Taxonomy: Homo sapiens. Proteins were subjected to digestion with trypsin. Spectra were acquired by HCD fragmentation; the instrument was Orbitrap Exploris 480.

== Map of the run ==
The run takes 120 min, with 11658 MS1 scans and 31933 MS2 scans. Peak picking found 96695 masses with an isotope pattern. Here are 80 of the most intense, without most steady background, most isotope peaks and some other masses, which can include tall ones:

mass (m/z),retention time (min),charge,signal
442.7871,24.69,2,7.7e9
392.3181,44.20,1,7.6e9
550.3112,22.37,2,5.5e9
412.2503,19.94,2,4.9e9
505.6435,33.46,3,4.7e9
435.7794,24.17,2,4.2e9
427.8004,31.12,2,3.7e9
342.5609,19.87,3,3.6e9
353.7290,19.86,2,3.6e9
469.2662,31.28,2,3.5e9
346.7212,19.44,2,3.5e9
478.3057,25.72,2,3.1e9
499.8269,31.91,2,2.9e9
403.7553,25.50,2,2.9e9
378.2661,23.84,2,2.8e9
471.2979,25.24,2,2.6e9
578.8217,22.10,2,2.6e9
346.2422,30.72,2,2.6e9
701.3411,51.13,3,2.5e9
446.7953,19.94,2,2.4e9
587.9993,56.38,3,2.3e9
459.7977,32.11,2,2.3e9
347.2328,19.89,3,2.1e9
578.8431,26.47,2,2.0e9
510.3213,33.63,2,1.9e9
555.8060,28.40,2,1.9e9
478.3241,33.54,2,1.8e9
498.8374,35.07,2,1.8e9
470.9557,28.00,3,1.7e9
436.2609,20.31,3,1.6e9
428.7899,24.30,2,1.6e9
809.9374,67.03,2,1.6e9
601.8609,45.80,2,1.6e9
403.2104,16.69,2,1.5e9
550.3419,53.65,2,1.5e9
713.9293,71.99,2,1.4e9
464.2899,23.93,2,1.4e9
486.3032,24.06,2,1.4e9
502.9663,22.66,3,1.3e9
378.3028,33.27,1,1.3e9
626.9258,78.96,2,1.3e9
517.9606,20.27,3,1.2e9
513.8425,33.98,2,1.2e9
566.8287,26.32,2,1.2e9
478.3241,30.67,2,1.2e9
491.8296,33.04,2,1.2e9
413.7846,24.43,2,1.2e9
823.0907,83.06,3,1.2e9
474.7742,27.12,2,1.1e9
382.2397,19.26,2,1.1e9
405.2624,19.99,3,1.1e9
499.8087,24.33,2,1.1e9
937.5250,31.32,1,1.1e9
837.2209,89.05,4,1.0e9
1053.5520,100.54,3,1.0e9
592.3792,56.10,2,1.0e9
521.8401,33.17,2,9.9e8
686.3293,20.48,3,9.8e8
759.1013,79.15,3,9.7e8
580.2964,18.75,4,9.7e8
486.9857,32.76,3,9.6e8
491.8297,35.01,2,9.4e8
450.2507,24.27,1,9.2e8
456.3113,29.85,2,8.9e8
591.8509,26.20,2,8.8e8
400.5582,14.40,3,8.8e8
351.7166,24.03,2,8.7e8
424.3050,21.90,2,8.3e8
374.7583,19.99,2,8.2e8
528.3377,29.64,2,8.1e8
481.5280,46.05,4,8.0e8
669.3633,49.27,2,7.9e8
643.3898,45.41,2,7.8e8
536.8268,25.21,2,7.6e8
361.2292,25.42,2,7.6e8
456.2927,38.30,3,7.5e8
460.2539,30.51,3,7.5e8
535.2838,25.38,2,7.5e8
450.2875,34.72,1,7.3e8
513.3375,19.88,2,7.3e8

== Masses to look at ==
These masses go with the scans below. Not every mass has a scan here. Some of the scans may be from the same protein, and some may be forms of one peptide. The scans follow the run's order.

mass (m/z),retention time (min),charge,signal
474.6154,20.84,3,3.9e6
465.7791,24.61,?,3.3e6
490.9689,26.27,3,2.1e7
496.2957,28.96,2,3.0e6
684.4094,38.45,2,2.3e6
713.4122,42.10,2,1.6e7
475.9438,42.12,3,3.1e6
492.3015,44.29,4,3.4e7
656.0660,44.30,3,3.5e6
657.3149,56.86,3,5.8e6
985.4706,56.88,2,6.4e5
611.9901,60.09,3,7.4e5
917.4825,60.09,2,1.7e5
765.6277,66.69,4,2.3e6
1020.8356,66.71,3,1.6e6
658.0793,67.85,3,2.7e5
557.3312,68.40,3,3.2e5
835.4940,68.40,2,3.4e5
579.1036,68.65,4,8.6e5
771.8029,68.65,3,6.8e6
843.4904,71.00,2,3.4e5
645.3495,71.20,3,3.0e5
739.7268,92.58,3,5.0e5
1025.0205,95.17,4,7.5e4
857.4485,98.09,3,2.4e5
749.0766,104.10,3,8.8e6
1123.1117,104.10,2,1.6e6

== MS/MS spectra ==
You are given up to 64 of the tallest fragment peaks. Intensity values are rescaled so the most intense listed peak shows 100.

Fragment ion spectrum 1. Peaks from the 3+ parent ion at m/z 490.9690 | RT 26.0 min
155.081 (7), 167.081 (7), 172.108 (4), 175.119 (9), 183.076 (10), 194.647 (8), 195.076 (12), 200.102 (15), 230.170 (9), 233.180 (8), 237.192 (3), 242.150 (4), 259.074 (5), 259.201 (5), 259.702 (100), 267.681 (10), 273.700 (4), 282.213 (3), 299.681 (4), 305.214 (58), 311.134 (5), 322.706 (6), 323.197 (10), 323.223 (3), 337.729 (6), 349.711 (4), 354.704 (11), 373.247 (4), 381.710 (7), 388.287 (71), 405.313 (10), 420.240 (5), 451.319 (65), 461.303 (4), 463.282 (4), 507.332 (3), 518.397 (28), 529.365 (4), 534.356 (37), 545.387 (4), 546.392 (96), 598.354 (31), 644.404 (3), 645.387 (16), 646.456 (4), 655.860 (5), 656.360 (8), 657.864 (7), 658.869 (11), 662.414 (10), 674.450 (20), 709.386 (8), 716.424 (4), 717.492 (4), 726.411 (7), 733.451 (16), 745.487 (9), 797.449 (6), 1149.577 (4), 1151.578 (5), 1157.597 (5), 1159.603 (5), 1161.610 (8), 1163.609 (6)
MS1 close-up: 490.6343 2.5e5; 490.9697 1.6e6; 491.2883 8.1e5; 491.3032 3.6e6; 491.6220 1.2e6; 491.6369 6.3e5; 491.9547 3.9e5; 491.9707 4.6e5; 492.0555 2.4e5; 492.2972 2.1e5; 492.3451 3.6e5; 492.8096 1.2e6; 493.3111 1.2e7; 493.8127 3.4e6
Peptide candidates:
#1 K(+304.21)LQAQM(+15.99)K(+304.21) (confidence 0.65)
Protein: Myosin-11 (MYH11, P35749) (or a close relative), if the peptide is right
Matched peaks:
* 546.392 = b2
* 451.319 = y1
* 305.214 = whole tag
* 534.356 = y2-CH4SO
* 598.354 = y2
* 518.397 = a2
* 674.450 = b3
* 733.451 = y4-CH4SO
* 662.414 = y3-CH4SO
* 405.313 = a1
* 267.681 = y2-CH4SO²⁺
* 745.487 = b4
* 709.386 = y3-NH3
* 726.411 = y3
* 337.729 = b3²⁺
* 797.449 = y4
* 529.365 = b2-NH3
* 717.492 = a4
* 646.456 = a3
* 273.700 = b2²⁺
* 299.681 = y2²⁺
* 373.247 = b4²⁺

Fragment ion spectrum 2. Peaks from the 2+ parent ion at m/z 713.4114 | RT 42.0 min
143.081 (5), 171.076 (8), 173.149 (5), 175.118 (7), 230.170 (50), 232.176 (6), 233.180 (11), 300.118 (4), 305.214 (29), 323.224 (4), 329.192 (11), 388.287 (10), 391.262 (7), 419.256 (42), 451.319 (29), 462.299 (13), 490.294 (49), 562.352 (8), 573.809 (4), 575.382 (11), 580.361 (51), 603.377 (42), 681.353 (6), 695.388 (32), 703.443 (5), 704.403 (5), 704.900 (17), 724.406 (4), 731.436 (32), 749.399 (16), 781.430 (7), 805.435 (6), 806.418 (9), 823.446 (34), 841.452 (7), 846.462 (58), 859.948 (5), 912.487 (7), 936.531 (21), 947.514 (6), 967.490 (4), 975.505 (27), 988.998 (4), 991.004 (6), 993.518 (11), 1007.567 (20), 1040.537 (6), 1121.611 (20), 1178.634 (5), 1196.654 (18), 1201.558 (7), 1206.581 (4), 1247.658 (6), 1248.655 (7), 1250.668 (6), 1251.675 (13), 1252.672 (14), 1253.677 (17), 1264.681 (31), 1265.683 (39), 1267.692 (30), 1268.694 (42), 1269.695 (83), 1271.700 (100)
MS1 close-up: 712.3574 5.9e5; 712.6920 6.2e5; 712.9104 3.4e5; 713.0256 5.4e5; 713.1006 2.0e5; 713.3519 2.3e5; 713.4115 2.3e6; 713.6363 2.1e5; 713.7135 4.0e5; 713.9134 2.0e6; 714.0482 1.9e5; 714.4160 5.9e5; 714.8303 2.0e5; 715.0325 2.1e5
Peptide candidates:
#1 (+304.21)-NALQDEK(+304.21) (confidence 0.99)
Protein: Myosin-11 (MYH11, P35749)
Matched peaks:
* 846.462 = b5
* 580.361 = y2
* 490.294 = b2
* 419.256 = b1
* 603.377 = b3
* 823.446 = y4
* 731.436 = b4
* 695.388 = y3
* 451.319 = y1
* 305.214 = whole tag
* 975.505 = b6
* 936.531 = y5
* 1007.567 = y6
* 704.900 = precursor-NH3²⁺
* 462.299 = a2
* 575.382 = a3
* 806.418 = y4-NH3
* 562.352 = y2-H2O
* 391.262 = a1
* 947.514 = a6
* 805.435 = y4-H2O
* 704.403 = precursor-H2O²⁺
* 703.443 = a4

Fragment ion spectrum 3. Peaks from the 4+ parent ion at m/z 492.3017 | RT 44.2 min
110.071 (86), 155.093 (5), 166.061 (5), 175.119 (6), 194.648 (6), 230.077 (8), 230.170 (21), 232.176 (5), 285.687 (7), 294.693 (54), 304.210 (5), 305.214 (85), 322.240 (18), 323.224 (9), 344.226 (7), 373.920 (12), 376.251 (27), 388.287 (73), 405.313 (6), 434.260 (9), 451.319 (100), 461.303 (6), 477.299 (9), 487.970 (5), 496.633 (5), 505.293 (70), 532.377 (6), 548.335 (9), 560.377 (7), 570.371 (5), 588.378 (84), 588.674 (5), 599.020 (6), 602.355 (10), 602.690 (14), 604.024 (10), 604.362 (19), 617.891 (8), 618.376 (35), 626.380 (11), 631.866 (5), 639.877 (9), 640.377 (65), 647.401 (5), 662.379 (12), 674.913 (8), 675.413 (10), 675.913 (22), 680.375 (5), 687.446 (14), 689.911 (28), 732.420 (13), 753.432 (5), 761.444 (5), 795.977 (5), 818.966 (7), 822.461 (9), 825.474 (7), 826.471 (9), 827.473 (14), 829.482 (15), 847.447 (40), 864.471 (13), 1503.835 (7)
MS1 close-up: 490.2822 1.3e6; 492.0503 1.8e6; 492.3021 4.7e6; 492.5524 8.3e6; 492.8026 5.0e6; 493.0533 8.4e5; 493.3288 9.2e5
Peptide candidates:
#1 (+304.21)-AELNDK(+304.21)VHK(+304.21) (confidence 0.99)
Protein: Myosin-11 (MYH11, P35749)
Matched peaks:
* 451.319 = y1
* 110.071 = H immonium
* 305.214 = whole tag
* 588.378 = y2
* 505.293 = b2
* 640.377 = b6²⁺
* 294.693 = y2²⁺
* 847.447 = b5
* 618.376 = b3
* 689.911 = b7²⁺
* 376.251 = b1
* 687.446 = y3
* 732.420 = b4
* 373.920 = y4³⁺
* 662.379 = int NDK(+304.21)
* 675.413 = y6²⁺ 13C
* 477.299 = a2
* 548.335 = int DK(+304.21)
* 230.077 = int ND
* 674.913 = y6²⁺
* 617.891 = y5²⁺
* 344.226 = y3²⁺
* 560.377 = y4²⁺
* 532.377 = int K(+304.21)V
* 487.970 = y7³⁺
* 647.401 = int DK(+304.21)V
* 795.977 = y8²⁺
* 761.444 = int NDK(+304.21)V
* 570.371 = y2-H2O
* 631.866 = b6-NH3²⁺

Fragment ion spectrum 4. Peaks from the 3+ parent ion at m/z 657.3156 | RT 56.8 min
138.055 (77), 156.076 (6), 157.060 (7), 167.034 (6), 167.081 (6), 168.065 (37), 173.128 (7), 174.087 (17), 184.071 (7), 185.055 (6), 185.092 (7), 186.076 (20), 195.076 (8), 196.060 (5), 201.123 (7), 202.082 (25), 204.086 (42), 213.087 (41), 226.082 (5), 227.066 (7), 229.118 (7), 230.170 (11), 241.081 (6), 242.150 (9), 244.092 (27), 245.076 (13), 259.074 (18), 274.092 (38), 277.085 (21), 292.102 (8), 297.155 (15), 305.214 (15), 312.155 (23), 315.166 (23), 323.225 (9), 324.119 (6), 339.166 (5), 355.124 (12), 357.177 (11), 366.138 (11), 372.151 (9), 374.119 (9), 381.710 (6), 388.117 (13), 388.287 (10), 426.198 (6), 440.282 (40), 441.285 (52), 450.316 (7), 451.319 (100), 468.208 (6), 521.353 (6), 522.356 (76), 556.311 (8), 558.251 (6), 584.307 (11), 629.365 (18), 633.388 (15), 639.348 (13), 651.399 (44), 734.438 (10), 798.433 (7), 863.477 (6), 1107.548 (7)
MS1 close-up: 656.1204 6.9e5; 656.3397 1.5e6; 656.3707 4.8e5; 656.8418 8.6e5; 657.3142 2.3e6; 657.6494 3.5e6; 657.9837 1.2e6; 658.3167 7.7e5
Peptide candidates:
#1 NSLQDQLDEEM(+15.99)EAK(+304.21) (confidence 0.99)
Protein: Myosin-11 (MYH11, P35749)
Matched peaks:
* 451.319 = y1
* 522.356 = y2
* 651.399 = y3
* 202.082 = b2
* 315.166 = b3
* 174.087 = a2
* 305.214 = whole tag
* 297.155 = b3-H2O
* 633.388 = y3-H2O
* 357.177 = int LQD
* 734.438 = y4-CH4SO
* 372.151 = int QDQ
* 374.119 = int DEE
* 184.071 = b2-H2O
* 798.433 = y4
* 1107.548 = y7-CH4SO
* 185.055 = b2-NH3
* 558.251 = b5
* 863.477 = y5-CH4SO
* 426.198 = b4-NH3

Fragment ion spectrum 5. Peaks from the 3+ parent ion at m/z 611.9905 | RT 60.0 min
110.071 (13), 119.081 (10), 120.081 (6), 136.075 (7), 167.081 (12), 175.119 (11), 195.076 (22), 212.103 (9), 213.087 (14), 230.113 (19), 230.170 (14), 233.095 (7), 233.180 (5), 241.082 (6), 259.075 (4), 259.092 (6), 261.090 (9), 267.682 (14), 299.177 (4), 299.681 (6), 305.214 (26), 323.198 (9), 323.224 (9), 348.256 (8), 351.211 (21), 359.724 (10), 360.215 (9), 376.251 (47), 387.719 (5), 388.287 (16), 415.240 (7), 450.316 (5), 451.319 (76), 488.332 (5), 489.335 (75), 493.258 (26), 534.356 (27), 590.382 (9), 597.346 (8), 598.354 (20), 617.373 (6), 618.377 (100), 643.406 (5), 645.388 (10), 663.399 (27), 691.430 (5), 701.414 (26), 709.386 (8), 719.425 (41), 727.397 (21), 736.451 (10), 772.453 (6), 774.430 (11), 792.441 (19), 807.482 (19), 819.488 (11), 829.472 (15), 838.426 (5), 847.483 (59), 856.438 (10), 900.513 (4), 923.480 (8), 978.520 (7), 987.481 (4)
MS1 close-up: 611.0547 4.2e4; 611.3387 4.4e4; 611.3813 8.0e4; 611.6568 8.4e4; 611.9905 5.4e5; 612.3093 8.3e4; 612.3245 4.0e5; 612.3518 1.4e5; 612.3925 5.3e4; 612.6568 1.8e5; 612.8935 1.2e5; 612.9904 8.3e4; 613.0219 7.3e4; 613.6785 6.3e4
Peptide candidates:
#1 (+304.21)-ALETQMEEM(+15.99)K(+304.21) (confidence 0.99)
Protein: Myosin-11 (MYH11, P35749)
Matched peaks:
* 618.377 = b3
* 451.319 = y1
* 489.335 = b2
* 847.483 = b5
* 376.251 = b1
* 719.425 = b4
* 663.399 = y3-CH4SO
* 534.356 = y2-CH4SO
* 305.214 = whole tag
* 701.414 = b4-H2O
* 727.397 = y3
* 598.354 = y2
* 230.113 = int TQ
* 792.441 = y4-CH4SO
* 829.472 = b5-H2O
* 267.682 = y2-CH4SO²⁺
* 819.488 = a5
* 856.438 = y4
* 261.090 = int ME
* 590.382 = a3
* 212.103 = int TQ-H2O
* 923.480 = y5-CH4SO
* 709.386 = y3-H2O
* 348.256 = a1
* 233.095 = int ME-CO
* 978.520 = b6
* 241.082 = int EE-H2O
* 299.681 = y2²⁺
* 259.092 = int EE
* 691.430 = a4
* 838.426 = y4-H2O
* 987.481 = y5
Probably co-isolated: (+304.21)-ALPGEQQPLHALTR [z=3] - y1 175.119, y5 597.346, b4 643.406, b5 772.453, y7 807.482, b6 900.513

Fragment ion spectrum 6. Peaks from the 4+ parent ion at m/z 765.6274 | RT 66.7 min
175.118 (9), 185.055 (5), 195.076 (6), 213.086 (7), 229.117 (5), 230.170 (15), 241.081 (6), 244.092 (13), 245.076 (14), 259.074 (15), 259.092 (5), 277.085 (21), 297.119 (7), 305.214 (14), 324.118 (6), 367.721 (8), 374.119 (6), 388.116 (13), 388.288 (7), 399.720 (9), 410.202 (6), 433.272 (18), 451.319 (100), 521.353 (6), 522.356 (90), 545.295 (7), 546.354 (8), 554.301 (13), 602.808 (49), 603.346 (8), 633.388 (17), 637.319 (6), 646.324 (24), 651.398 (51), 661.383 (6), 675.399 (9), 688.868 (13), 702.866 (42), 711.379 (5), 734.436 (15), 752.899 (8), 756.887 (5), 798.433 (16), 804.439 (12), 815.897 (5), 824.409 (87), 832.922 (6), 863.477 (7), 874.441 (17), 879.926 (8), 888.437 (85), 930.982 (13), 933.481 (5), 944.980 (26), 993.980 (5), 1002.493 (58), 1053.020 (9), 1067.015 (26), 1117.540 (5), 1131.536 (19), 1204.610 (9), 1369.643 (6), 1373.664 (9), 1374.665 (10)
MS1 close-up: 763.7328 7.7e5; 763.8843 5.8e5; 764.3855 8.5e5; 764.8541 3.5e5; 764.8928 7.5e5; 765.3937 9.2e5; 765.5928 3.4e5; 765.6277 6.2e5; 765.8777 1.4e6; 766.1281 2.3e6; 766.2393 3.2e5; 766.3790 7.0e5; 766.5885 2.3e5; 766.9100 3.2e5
Against scan 4, this peptide measures about 1089.56 Da heavier. Shared peaks include that scan's y1, y2, y3 and y4.
Peptide candidates:
#1 (+304.21)-QLEEERN(+0.98)SLQDQLDEEM(+15.99)EAK(+304.21) (confidence 0.99)
Protein: Myosin-11 (MYH11, P35749)
Matched peaks:
* 451.319 = y1
* 522.356 = y2
* 824.409 = b11²⁺
* 888.437 = b12²⁺
* 1002.493 = b14²⁺
* 651.398 = y3
* 602.808 = b7²⁺
* 702.866 = b9²⁺
* 944.980 = b13²⁺
* 1067.015 = b15²⁺
* 646.324 = b8²⁺
* 277.085 = int EM(+15.99)
* 1131.536 = b16²⁺
* 433.272 = b1
* 633.388 = y3-H2O
* 798.433 = y4
* 259.074 = int EM(+15.99)-H2O
* 734.436 = y4-CH4SO
* 305.214 = whole tag
* 245.076 = int DE
* 244.092 = int QD
* 804.439 = b4
* 1204.610 = b7
* 399.720 = y4²⁺
* 675.399 = b3
* 879.926 = b12-NH3²⁺
* 367.721 = y4-CH4SO²⁺
* 546.354 = b2
* 545.295 = b6²⁺
* 863.477 = y5-CH4SO
* 241.081 = int EE-H2O
* 637.319 = b8-H2O²⁺
* 374.119 = int DEE
* 259.092 = int EE
* 815.897 = b11-NH3²⁺
* 229.117 = int LD
* 933.481 = b5
* 993.980 = b14-NH3²⁺

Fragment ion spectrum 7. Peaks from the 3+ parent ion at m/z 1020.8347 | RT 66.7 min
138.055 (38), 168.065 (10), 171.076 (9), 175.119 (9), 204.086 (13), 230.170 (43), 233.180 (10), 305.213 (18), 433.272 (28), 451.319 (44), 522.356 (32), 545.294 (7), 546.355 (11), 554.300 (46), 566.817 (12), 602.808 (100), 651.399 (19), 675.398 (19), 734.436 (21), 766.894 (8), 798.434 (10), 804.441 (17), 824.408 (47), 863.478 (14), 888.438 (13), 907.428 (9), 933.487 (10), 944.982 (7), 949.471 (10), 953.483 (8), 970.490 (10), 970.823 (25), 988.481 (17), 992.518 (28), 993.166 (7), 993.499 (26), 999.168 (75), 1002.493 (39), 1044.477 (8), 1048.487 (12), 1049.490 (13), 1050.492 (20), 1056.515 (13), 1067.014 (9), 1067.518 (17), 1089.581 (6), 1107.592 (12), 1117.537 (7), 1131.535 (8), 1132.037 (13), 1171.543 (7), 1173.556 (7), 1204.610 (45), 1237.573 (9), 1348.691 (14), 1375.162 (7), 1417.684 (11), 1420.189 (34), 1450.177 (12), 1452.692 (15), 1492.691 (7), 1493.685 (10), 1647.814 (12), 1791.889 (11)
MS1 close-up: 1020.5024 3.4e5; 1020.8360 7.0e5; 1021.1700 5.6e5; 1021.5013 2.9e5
Peptide candidates:
#1 (+304.21)-QLEEERN(+0.98)SLQDQLDEEM(+15.99)EAK(+304.21) via the M+1 peak (confidence 0.90)
Protein: Myosin-11 (MYH11, P35749)
Matched peaks:
* 602.808 = b7²⁺
* 999.168 = precursor-CH4SO³⁺
* 824.408 = b11²⁺
* 1204.610 = b7
* 451.319 = y1
* 1002.493 = b14²⁺
* 522.356 = y2
* 433.272 = b1
* 992.518 = y6-CH4SO
* 734.436 = y4-CH4SO
* 651.399 = y3
* 675.398 = b3
* 305.213 = whole tag
* 1067.518 = b15²⁺ 13C
* 804.441 = b4
* 863.478 = y5-CH4SO
* 1348.691 = y9-CH4SO
* 888.438 = b12²⁺
* 1132.037 = b16²⁺ 13C
* 1056.515 = y6
* 1647.814 = b11
* 1791.889 = y13-CH4SO
* 546.355 = b2
* 933.487 = b5
* 798.434 = y4
* 1067.014 = b15²⁺
* 1131.535 = b16²⁺
* 766.894 = b10²⁺
* 545.294 = b6²⁺
* 1171.543 = y7
* 944.982 = b13²⁺
* 1089.581 = b6

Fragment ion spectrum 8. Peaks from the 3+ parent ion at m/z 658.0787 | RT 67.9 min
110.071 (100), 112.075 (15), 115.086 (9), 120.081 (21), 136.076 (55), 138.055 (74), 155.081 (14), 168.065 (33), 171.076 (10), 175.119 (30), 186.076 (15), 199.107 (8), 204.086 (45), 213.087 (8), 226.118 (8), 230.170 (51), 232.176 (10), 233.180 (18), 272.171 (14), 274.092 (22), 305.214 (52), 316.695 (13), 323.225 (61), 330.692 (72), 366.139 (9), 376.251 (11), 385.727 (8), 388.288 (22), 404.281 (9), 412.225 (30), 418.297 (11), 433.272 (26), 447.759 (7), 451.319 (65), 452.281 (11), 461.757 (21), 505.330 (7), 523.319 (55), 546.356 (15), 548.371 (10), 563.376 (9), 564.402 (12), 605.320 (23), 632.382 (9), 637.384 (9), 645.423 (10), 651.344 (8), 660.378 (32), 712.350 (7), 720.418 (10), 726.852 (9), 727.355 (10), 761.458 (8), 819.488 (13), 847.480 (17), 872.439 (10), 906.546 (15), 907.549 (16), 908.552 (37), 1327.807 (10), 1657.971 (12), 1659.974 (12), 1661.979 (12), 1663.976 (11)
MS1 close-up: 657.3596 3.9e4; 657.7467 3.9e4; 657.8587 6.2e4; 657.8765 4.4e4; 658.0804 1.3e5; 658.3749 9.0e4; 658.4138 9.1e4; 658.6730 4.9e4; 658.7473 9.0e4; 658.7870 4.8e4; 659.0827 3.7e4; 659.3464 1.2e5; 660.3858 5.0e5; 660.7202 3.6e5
Peptide candidates:
#1 (+304.21)-QLVSN(+0.98)LEK(+304.21)K(+304.21) (confidence 0.55)
Protein: Myosin-11 (MYH11, P35749), if the peptide is right
Matched peaks:
* 451.319 = y1
* 305.214 = whole tag
* 433.272 = b1
* 847.480 = b5
* 546.356 = b2
* 819.488 = a5
* 1327.807 = y6
* 645.423 = b3
* 563.376 = y4²⁺
* 761.458 = b8²⁺

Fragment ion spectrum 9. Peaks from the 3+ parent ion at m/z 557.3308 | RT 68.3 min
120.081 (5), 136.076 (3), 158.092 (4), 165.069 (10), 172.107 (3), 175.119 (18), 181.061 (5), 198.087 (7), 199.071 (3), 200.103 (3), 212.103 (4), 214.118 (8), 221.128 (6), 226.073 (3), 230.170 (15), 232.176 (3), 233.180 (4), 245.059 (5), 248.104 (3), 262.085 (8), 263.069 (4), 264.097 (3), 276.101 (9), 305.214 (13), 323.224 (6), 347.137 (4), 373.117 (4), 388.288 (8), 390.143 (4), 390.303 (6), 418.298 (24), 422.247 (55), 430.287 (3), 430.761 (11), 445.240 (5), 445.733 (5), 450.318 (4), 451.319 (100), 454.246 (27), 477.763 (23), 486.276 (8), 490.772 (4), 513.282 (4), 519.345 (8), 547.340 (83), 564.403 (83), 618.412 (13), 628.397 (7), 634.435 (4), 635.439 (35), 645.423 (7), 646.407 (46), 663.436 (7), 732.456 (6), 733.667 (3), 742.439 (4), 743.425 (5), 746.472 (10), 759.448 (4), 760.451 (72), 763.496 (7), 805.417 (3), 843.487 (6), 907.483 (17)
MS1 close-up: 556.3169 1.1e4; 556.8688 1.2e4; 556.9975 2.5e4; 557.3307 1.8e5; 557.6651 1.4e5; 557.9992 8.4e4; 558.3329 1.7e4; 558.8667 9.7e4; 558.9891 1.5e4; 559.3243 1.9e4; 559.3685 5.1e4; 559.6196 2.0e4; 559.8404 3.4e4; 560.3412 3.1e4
Peptide candidates:
#1 (+304.21)-LEVNM(+15.99)QALK(+304.21) (confidence 0.99)
Protein: Myosin-11 (MYH11, P35749)
Matched peaks:
* 451.319 = y1
* 564.403 = y2
* 547.340 = b2
* 760.451 = b4
* 646.407 = b3
* 635.439 = y3
* 418.298 = b1
* 907.483 = b5
* 305.214 = whole tag
* 618.412 = a3
* 746.472 = y4-NH3
* 276.101 = int M(+15.99)Q
* 214.118 = int VN
* 262.085 = int NM(+15.99)
* 519.345 = a2
* 628.397 = b3-H2O
* 763.496 = y4
* 732.456 = a4
* 390.303 = a1
* 843.487 = b5-CH4SO
* 743.425 = b4-NH3
* 347.137 = int M(+15.99)QA
* 742.439 = b4-H2O
* 390.143 = int NM(+15.99)Q
* 172.107 = int QA-CO
* 200.103 = int QA
* 248.104 = int M(+15.99)Q-CO

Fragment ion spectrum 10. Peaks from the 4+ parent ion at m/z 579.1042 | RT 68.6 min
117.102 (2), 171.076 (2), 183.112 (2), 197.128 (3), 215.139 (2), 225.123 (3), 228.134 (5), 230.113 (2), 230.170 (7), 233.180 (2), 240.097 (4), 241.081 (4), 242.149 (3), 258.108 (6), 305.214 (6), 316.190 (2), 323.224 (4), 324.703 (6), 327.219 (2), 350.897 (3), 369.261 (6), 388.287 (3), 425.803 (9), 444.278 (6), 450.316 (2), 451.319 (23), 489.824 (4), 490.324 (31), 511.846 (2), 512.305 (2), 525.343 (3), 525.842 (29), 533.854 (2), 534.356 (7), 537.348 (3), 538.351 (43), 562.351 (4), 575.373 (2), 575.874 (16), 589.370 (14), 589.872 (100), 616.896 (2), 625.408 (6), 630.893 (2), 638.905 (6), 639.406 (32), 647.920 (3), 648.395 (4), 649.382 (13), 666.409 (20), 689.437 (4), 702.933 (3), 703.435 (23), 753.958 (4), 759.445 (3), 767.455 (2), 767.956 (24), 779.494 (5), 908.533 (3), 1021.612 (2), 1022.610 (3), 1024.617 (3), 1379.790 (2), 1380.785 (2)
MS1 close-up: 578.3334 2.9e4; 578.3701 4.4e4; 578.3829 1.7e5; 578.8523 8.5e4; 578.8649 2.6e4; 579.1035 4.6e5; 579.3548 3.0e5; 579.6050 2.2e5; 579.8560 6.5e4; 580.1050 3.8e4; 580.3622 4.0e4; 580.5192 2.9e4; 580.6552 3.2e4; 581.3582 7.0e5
Peptide candidates:
#1 (+304.21)-K(+304.21)LEAQVQELQSK(+304.21) (confidence 0.99)
Protein: Myosin-11 (MYH11, P35749)
Matched peaks:
* 589.872 = b5²⁺
* 538.351 = y2
* 639.406 = b6²⁺
* 490.324 = b3²⁺
* 525.842 = b4²⁺
* 767.956 = b8²⁺
* 703.435 = b7²⁺
* 451.319 = y1
* 666.409 = y3
* 649.382 = y3-NH3
* 425.803 = b2²⁺
* 258.108 = int QE
* 324.703 = y3-H2O²⁺
* 305.214 = whole tag
* 369.261 = b1²⁺
* 779.494 = y4
* 228.134 = int QV
* 648.395 = y3-H2O
* 240.097 = int QE-H2O
* 759.445 = b8-NH3²⁺
* 908.533 = y5
* 242.149 = int LQ
* 630.893 = b6-NH3²⁺
* 230.113 = int QE-CO

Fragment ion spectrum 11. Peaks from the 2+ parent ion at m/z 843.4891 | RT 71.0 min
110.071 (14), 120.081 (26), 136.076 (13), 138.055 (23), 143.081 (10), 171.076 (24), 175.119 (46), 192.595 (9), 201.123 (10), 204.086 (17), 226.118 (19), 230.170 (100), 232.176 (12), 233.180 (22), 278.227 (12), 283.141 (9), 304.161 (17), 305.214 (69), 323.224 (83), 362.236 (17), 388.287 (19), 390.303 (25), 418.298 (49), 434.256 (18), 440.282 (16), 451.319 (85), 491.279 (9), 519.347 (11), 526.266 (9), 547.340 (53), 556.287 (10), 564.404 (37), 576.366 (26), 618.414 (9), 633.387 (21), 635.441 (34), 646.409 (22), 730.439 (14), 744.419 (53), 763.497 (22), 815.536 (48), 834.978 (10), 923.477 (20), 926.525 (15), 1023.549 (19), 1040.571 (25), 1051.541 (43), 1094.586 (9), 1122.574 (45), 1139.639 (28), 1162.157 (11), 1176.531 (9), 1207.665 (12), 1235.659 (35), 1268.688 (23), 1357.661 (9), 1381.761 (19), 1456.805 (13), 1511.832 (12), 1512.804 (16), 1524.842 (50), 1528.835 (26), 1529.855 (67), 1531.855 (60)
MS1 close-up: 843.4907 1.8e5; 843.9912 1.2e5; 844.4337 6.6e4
Against scan 9, this peptide measures about 15.99 Da heavier. Recurring here: scan 9's b1, b2, b3, y1, y2, y3 and y4. Shifted by that mass: scan 9's b5 to 923.477.
Peptide candidates:
#1 (+304.21)-LEVNM(+31.99)QALK(+304.21) (confidence 0.90)
Protein: Myosin-11 (MYH11, P35749)
Matched peaks:
* 451.319 = y1
* 305.214 = whole tag
* 547.340 = b2
* 418.298 = b1
* 1122.574 = b7
* 1051.541 = b6
* 564.404 = y2
* 1235.659 = b8
* 635.441 = y3
* 1139.639 = y7
* 390.303 = a1
* 1040.571 = y6
* 1268.688 = y8
* 646.409 = b3
* 763.497 = y4
* 923.477 = b5
* 1023.549 = y6-NH3
* 926.525 = y5
* 1207.665 = a8
* 519.347 = a2
* 834.978 = precursor-NH3²⁺
* 618.414 = a3
* 1094.586 = a7

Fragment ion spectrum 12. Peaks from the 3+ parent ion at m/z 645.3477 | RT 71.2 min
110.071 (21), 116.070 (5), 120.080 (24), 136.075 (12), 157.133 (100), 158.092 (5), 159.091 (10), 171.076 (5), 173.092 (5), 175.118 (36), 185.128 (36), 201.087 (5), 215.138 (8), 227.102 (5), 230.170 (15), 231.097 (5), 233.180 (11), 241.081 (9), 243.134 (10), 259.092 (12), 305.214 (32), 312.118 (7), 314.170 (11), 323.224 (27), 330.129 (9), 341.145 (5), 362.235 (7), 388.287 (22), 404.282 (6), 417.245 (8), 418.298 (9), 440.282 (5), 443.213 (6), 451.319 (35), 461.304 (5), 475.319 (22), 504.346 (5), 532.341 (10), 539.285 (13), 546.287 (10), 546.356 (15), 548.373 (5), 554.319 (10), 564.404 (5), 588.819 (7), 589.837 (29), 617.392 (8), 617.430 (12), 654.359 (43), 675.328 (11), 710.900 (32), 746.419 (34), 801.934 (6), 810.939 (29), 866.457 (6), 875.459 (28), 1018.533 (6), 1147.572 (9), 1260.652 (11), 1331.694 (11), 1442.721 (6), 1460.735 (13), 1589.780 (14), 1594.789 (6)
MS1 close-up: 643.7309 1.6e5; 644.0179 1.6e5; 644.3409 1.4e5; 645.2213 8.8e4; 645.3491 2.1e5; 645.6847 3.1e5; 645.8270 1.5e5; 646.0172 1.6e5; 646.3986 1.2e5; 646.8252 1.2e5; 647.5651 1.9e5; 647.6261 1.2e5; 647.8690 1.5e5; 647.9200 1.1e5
Peptide candidates:
#1 ALEEALEAK(+304.21)EELER (confidence 0.99)
Protein: Myosin-11 (MYH11, P35749)
Matched peaks:
* 157.133 = a2
* 654.359 = y8²⁺
* 185.128 = b2
* 175.118 = y1
* 746.419 = y10²⁺
* 305.214 = whole tag
* 710.900 = y9²⁺
* 589.837 = y7²⁺
* 810.939 = y11²⁺
* 875.459 = y12²⁺
* 259.092 = int EE
* 675.328 = y5
* 314.170 = b3
* 243.134 = int LE
* 546.287 = y4
* 554.319 = y6²⁺
* 241.081 = int EE-H2O
* 330.129 = int EEA
* 417.245 = y3
* 215.138 = int LE-CO
* 312.118 = int EEA-H2O
* 866.457 = y12-H2O²⁺
* 801.934 = y11-H2O²⁺
* 443.213 = b4
* 201.087 = int EA
* 231.097 = int EE-CO
* 158.092 = y1-NH3
* 504.346 = int AK(+304.21)
* 173.092 = int EA-CO

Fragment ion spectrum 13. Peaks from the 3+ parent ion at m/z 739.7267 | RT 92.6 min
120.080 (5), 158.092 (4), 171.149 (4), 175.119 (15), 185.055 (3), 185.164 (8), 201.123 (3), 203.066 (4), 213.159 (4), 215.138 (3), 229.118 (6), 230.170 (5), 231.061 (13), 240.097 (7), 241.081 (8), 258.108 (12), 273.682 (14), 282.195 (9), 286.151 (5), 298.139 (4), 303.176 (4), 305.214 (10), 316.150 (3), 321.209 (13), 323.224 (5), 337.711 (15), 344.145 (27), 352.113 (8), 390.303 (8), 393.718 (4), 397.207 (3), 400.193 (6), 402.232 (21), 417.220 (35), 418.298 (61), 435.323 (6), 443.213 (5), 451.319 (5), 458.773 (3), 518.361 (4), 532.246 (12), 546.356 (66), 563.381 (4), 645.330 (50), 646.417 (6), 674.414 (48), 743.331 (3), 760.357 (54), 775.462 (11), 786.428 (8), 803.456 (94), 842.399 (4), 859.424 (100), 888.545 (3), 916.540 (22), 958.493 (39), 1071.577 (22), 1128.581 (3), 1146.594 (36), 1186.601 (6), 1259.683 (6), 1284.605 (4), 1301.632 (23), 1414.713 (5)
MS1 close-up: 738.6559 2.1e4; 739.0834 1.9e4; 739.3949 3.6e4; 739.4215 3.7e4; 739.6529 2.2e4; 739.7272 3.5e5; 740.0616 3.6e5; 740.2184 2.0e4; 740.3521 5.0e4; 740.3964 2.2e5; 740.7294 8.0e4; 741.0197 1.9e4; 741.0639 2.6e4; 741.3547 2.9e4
Peptide candidates:
#1 (+304.21)-LQQELDDLVVDLDNQR (confidence 0.99)
Protein: Myosin-11 (MYH11, P35749)
Matched peaks:
* 859.424 = y7
* 803.456 = b4
* 546.356 = b2
* 418.298 = b1
* 760.357 = y6
* 645.330 = y5
* 674.414 = b3
* 958.493 = y8
* 1146.594 = b7
* 417.220 = y3
* 344.145 = int LDD
* 1301.632 = y11
* 916.540 = b5
* 1071.577 = y9
* 175.119 = y1
* 231.061 = int DD
* 532.246 = y4
* 258.108 = int QE
* 775.462 = a4
* 305.214 = whole tag
* 786.428 = b4-NH3
* 185.164 = int LV-CO
* 390.303 = a1
* 240.097 = int QE-H2O
* 400.193 = y3-NH3
* 1259.683 = b8
* 229.118 = int LD
* 1186.601 = y10
* 646.417 = a3
* 286.151 = y2-NH3
* 443.213 = int DDLV
* 1414.713 = y12
* 213.159 = int LV
* 842.399 = y7-NH3
* 303.176 = y2
* 518.361 = a2
* 1284.605 = y11-NH3
* 158.092 = y1-NH3
* 203.066 = int DD-CO
* 743.331 = y6-NH3
* 1128.581 = b7-H2O
* 201.123 = int LD-CO
* 888.545 = a5

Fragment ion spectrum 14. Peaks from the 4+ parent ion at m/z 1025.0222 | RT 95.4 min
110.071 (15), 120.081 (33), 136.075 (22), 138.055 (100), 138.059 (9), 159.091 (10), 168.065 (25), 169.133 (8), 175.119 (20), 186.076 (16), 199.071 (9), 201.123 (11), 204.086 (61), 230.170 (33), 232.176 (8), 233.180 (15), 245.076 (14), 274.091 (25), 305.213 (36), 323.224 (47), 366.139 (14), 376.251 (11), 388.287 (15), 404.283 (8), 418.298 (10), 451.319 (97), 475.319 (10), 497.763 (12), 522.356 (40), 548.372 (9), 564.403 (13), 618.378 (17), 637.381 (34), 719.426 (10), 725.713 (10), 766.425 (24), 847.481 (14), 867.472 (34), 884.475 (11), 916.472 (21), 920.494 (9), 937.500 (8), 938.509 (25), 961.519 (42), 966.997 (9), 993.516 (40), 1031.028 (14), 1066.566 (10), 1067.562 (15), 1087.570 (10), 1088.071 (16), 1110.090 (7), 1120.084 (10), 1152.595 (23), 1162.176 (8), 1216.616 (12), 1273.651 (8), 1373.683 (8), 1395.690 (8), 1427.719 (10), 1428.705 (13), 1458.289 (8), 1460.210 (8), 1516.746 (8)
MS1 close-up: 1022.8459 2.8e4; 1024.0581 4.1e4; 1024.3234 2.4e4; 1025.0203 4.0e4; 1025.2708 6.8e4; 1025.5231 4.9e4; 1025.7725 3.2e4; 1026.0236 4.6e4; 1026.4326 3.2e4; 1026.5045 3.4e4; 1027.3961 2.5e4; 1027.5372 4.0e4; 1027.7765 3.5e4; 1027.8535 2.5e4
Relative to scan 5, the neutral mass is about 2263.11 Da heavier. The peaks in common include scan 5's b1, b3, b4, b5 and y1.
Peptide candidates:
#1 (+304.21)-ALETQM(+15.99)EEM(+15.99)K(+304.21)TQLEELEDELQATEDAK(+304.21) (confidence 0.99)
Protein: Myosin-11 (MYH11, P35749)
Matched peaks:
* 451.319 = y1
* 522.356 = y2
* 305.213 = whole tag
* 867.472 = y5
* 637.381 = y3
* 938.509 = y6
* 766.425 = y4
* 916.472 = b10²⁺
* 618.378 = b3
* 1088.071 = b13²⁺ 13C
* 1031.028 = b12²⁺
* 847.481 = b5
* 1216.616 = b15²⁺
* 376.251 = b1
* 719.426 = b4
* 1066.566 = y7
* 1087.570 = b13²⁺
* 920.494 = y6-H2O
* 966.997 = b11²⁺

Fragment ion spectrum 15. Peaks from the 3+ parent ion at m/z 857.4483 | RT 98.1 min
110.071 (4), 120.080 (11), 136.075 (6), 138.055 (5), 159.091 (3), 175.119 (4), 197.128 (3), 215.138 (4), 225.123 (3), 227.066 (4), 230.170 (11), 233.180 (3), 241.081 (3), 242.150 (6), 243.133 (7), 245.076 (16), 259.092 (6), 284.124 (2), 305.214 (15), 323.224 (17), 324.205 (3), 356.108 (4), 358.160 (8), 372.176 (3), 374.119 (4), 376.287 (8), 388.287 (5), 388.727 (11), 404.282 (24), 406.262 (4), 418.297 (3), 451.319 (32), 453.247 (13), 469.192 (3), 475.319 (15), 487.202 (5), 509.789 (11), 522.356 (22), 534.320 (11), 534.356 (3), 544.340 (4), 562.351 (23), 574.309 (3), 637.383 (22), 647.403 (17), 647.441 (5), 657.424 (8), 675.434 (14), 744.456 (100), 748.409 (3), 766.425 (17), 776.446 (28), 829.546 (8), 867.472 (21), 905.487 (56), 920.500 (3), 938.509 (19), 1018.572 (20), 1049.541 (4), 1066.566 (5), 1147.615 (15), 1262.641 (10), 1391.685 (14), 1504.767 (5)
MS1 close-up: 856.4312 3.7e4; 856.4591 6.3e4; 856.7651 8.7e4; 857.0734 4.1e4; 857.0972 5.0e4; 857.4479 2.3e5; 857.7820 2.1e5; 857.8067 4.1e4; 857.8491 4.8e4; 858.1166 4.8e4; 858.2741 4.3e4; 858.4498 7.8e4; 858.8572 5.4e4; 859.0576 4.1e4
Compared with scan 14, the neutral mass is about 1526.74 Da lighter. The peaks in common include that scan's y1, y2, y3, y4, y5, y6 and y7.
Peptide candidates:
#1 (+304.21)-TQLEELEDELQATEDAK(+304.21) (confidence 0.99)
Protein: Myosin-11 (MYH11, P35749) (or a close relative)
Matched peaks:
* 905.487 = b5
* 451.319 = y1
* 776.446 = b4
* 522.356 = y2
* 637.383 = y3
* 867.472 = y5
* 1018.572 = b6
* 938.509 = y6
* 766.425 = y4
* 647.403 = b3
* 245.076 = int ED
* 1147.615 = b7
* 305.214 = whole tag
* 1391.685 = b9
* 534.320 = b2
* 1262.641 = b8
* 358.160 = int LED
* 243.133 = int LE
* 242.150 = int QL
* 259.092 = int EE
* 1066.566 = y7
* 1504.767 = b10
* 487.202 = int ELED
* 356.108 = int EDE-H2O
* 227.066 = int ED-H2O
* 1049.541 = y7-NH3
* 406.262 = b1
* 374.119 = int EDE
* 215.138 = int LE-CO
* 920.500 = y6-H2O
* 225.123 = int LE-H2O
* 748.409 = y4-H2O
* 372.176 = int LEE
* 241.081 = int EE-H2O

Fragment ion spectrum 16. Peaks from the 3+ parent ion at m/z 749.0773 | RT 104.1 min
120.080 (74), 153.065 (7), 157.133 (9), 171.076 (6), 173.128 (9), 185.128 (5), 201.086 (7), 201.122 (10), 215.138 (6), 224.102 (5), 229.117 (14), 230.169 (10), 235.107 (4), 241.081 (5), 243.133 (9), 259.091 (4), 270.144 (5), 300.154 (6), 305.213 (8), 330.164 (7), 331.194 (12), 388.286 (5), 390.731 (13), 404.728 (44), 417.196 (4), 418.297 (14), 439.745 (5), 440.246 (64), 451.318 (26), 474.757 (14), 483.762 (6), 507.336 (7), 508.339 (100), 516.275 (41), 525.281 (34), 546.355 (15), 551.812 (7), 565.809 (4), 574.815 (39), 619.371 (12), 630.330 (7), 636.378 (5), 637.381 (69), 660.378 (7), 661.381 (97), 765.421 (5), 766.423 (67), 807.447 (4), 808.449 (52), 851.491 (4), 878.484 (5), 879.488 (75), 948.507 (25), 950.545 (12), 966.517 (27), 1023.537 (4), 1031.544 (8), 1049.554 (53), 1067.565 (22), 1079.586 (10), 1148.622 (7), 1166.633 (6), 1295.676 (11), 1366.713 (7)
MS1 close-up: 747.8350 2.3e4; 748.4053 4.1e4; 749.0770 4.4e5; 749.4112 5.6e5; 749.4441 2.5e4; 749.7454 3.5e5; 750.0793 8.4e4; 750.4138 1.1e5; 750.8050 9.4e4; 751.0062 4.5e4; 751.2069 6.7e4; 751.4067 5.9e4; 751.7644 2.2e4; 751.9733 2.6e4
Peptide candidates:
#1 (+304.21)-LQDFASTVEALEEGK(+304.21) (confidence 0.99)
Protein: Myosin-11 (MYH11, P35749)
Matched peaks:
* 508.339 = y2
* 661.381 = b3
* 879.488 = b5
* 120.080 = F immonium
* 637.381 = y3
* 766.423 = y4
* 1049.554 = b7-H2O
* 808.449 = b4
* 966.517 = b6
* 451.318 = y1
* 948.507 = b6-H2O
* 1067.565 = b7
* 546.355 = b2
* 229.117 = int VE
* 418.297 = b1
* 619.371 = y3-H2O
* 950.545 = y6
* 1295.676 = b9
* 1079.586 = y7
* 201.122 = int TV
* 173.128 = int TV-CO
* 243.133 = int LE
* 157.133 = int AL-CO
* 305.213 = whole tag
* 330.164 = int TVE
* 201.086 = int EA
* 1148.622 = b8-H2O
* 1366.713 = b10
* 215.138 = int LE-CO
* 300.154 = int VEA
* 1166.633 = b8
* 185.128 = int AL
* 241.081 = int EE-H2O
* 259.091 = int EE
* 417.196 = int STVE
* 851.491 = a5

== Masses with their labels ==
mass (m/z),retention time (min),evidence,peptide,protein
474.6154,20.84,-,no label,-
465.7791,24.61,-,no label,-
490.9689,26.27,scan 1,K(+304.21)LQAQM(+15.99)K(+304.21) (uncertain),"MYH11 (or a close relative), if the peptide is right"
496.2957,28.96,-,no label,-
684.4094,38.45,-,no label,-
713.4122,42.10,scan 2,(+304.21)-NALQDEK(+304.21),MYH11
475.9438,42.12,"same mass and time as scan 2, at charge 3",(+304.21)-NALQDEK(+304.21),MYH11
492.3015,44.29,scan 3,(+304.21)-AELNDK(+304.21)VHK(+304.21),MYH11
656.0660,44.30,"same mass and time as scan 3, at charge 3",(+304.21)-AELNDK(+304.21)VHK(+304.21),MYH11
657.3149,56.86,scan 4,NSLQDQLDEEM(+15.99)EAK(+304.21),MYH11
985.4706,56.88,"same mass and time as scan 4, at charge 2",NSLQDQLDEEM(+15.99)EAK(+304.21),MYH11
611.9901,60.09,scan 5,(+304.21)-ALETQMEEM(+15.99)K(+304.21),MYH11
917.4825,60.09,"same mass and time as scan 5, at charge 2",(+304.21)-ALETQMEEM(+15.99)K(+304.21),MYH11
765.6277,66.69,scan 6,(+304.21)-QLEEERN(+0.98)SLQDQLDEEM(+15.99)EAK(+304.21),MYH11
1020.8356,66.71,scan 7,(+304.21)-QLEEERN(+0.98)SLQDQLDEEM(+15.99)EAK(+304.21) via the M+1 peak,MYH11
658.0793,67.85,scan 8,(+304.21)-QLVSN(+0.98)LEK(+304.21)K(+304.21) (uncertain),"MYH11, if the peptide is right"
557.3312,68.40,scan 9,(+304.21)-LEVNM(+15.99)QALK(+304.21),MYH11
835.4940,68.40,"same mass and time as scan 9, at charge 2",(+304.21)-LEVNM(+15.99)QALK(+304.21),MYH11
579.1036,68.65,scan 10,(+304.21)-K(+304.21)LEAQVQELQSK(+304.21),MYH11
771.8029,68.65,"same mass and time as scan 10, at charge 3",(+304.21)-K(+304.21)LEAQVQELQSK(+304.21),MYH11
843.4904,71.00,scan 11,(+304.21)-LEVNM(+31.99)QALK(+304.21),MYH11
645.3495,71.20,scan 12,ALEEALEAK(+304.21)EELER,MYH11
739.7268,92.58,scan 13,(+304.21)-LQQELDDLVVDLDNQR,MYH11
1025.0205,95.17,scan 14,(+304.21)-ALETQM(+15.99)EEM(+15.99)K(+304.21)TQLEELEDELQATEDAK(+304.21),MYH11
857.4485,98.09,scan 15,(+304.21)-TQLEELEDELQATEDAK(+304.21),MYH11 (or a close relative)
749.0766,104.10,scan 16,(+304.21)-LQDFASTVEALEEGK(+304.21),MYH11
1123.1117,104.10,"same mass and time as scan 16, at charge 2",(+304.21)-LQDFASTVEALEEGK(+304.21),MYH11

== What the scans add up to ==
- Scans 2, 3, 4, 5, 6, 7, 9, 10, 11, 12, 13, 14, 15 and 16: 12 peptides of Myosin-11 (MYH11, P35749). These scans cover residues 1256-1267, 1276-1284, 1340-1359, 1380-1394, 1425-1440, 1491-1504, 1536-1562, 1565-1573 and 1725-1731 of its 1972 residues. 1 of the peptides could also come from a close relative. Scans 1 and 8 may belong here too.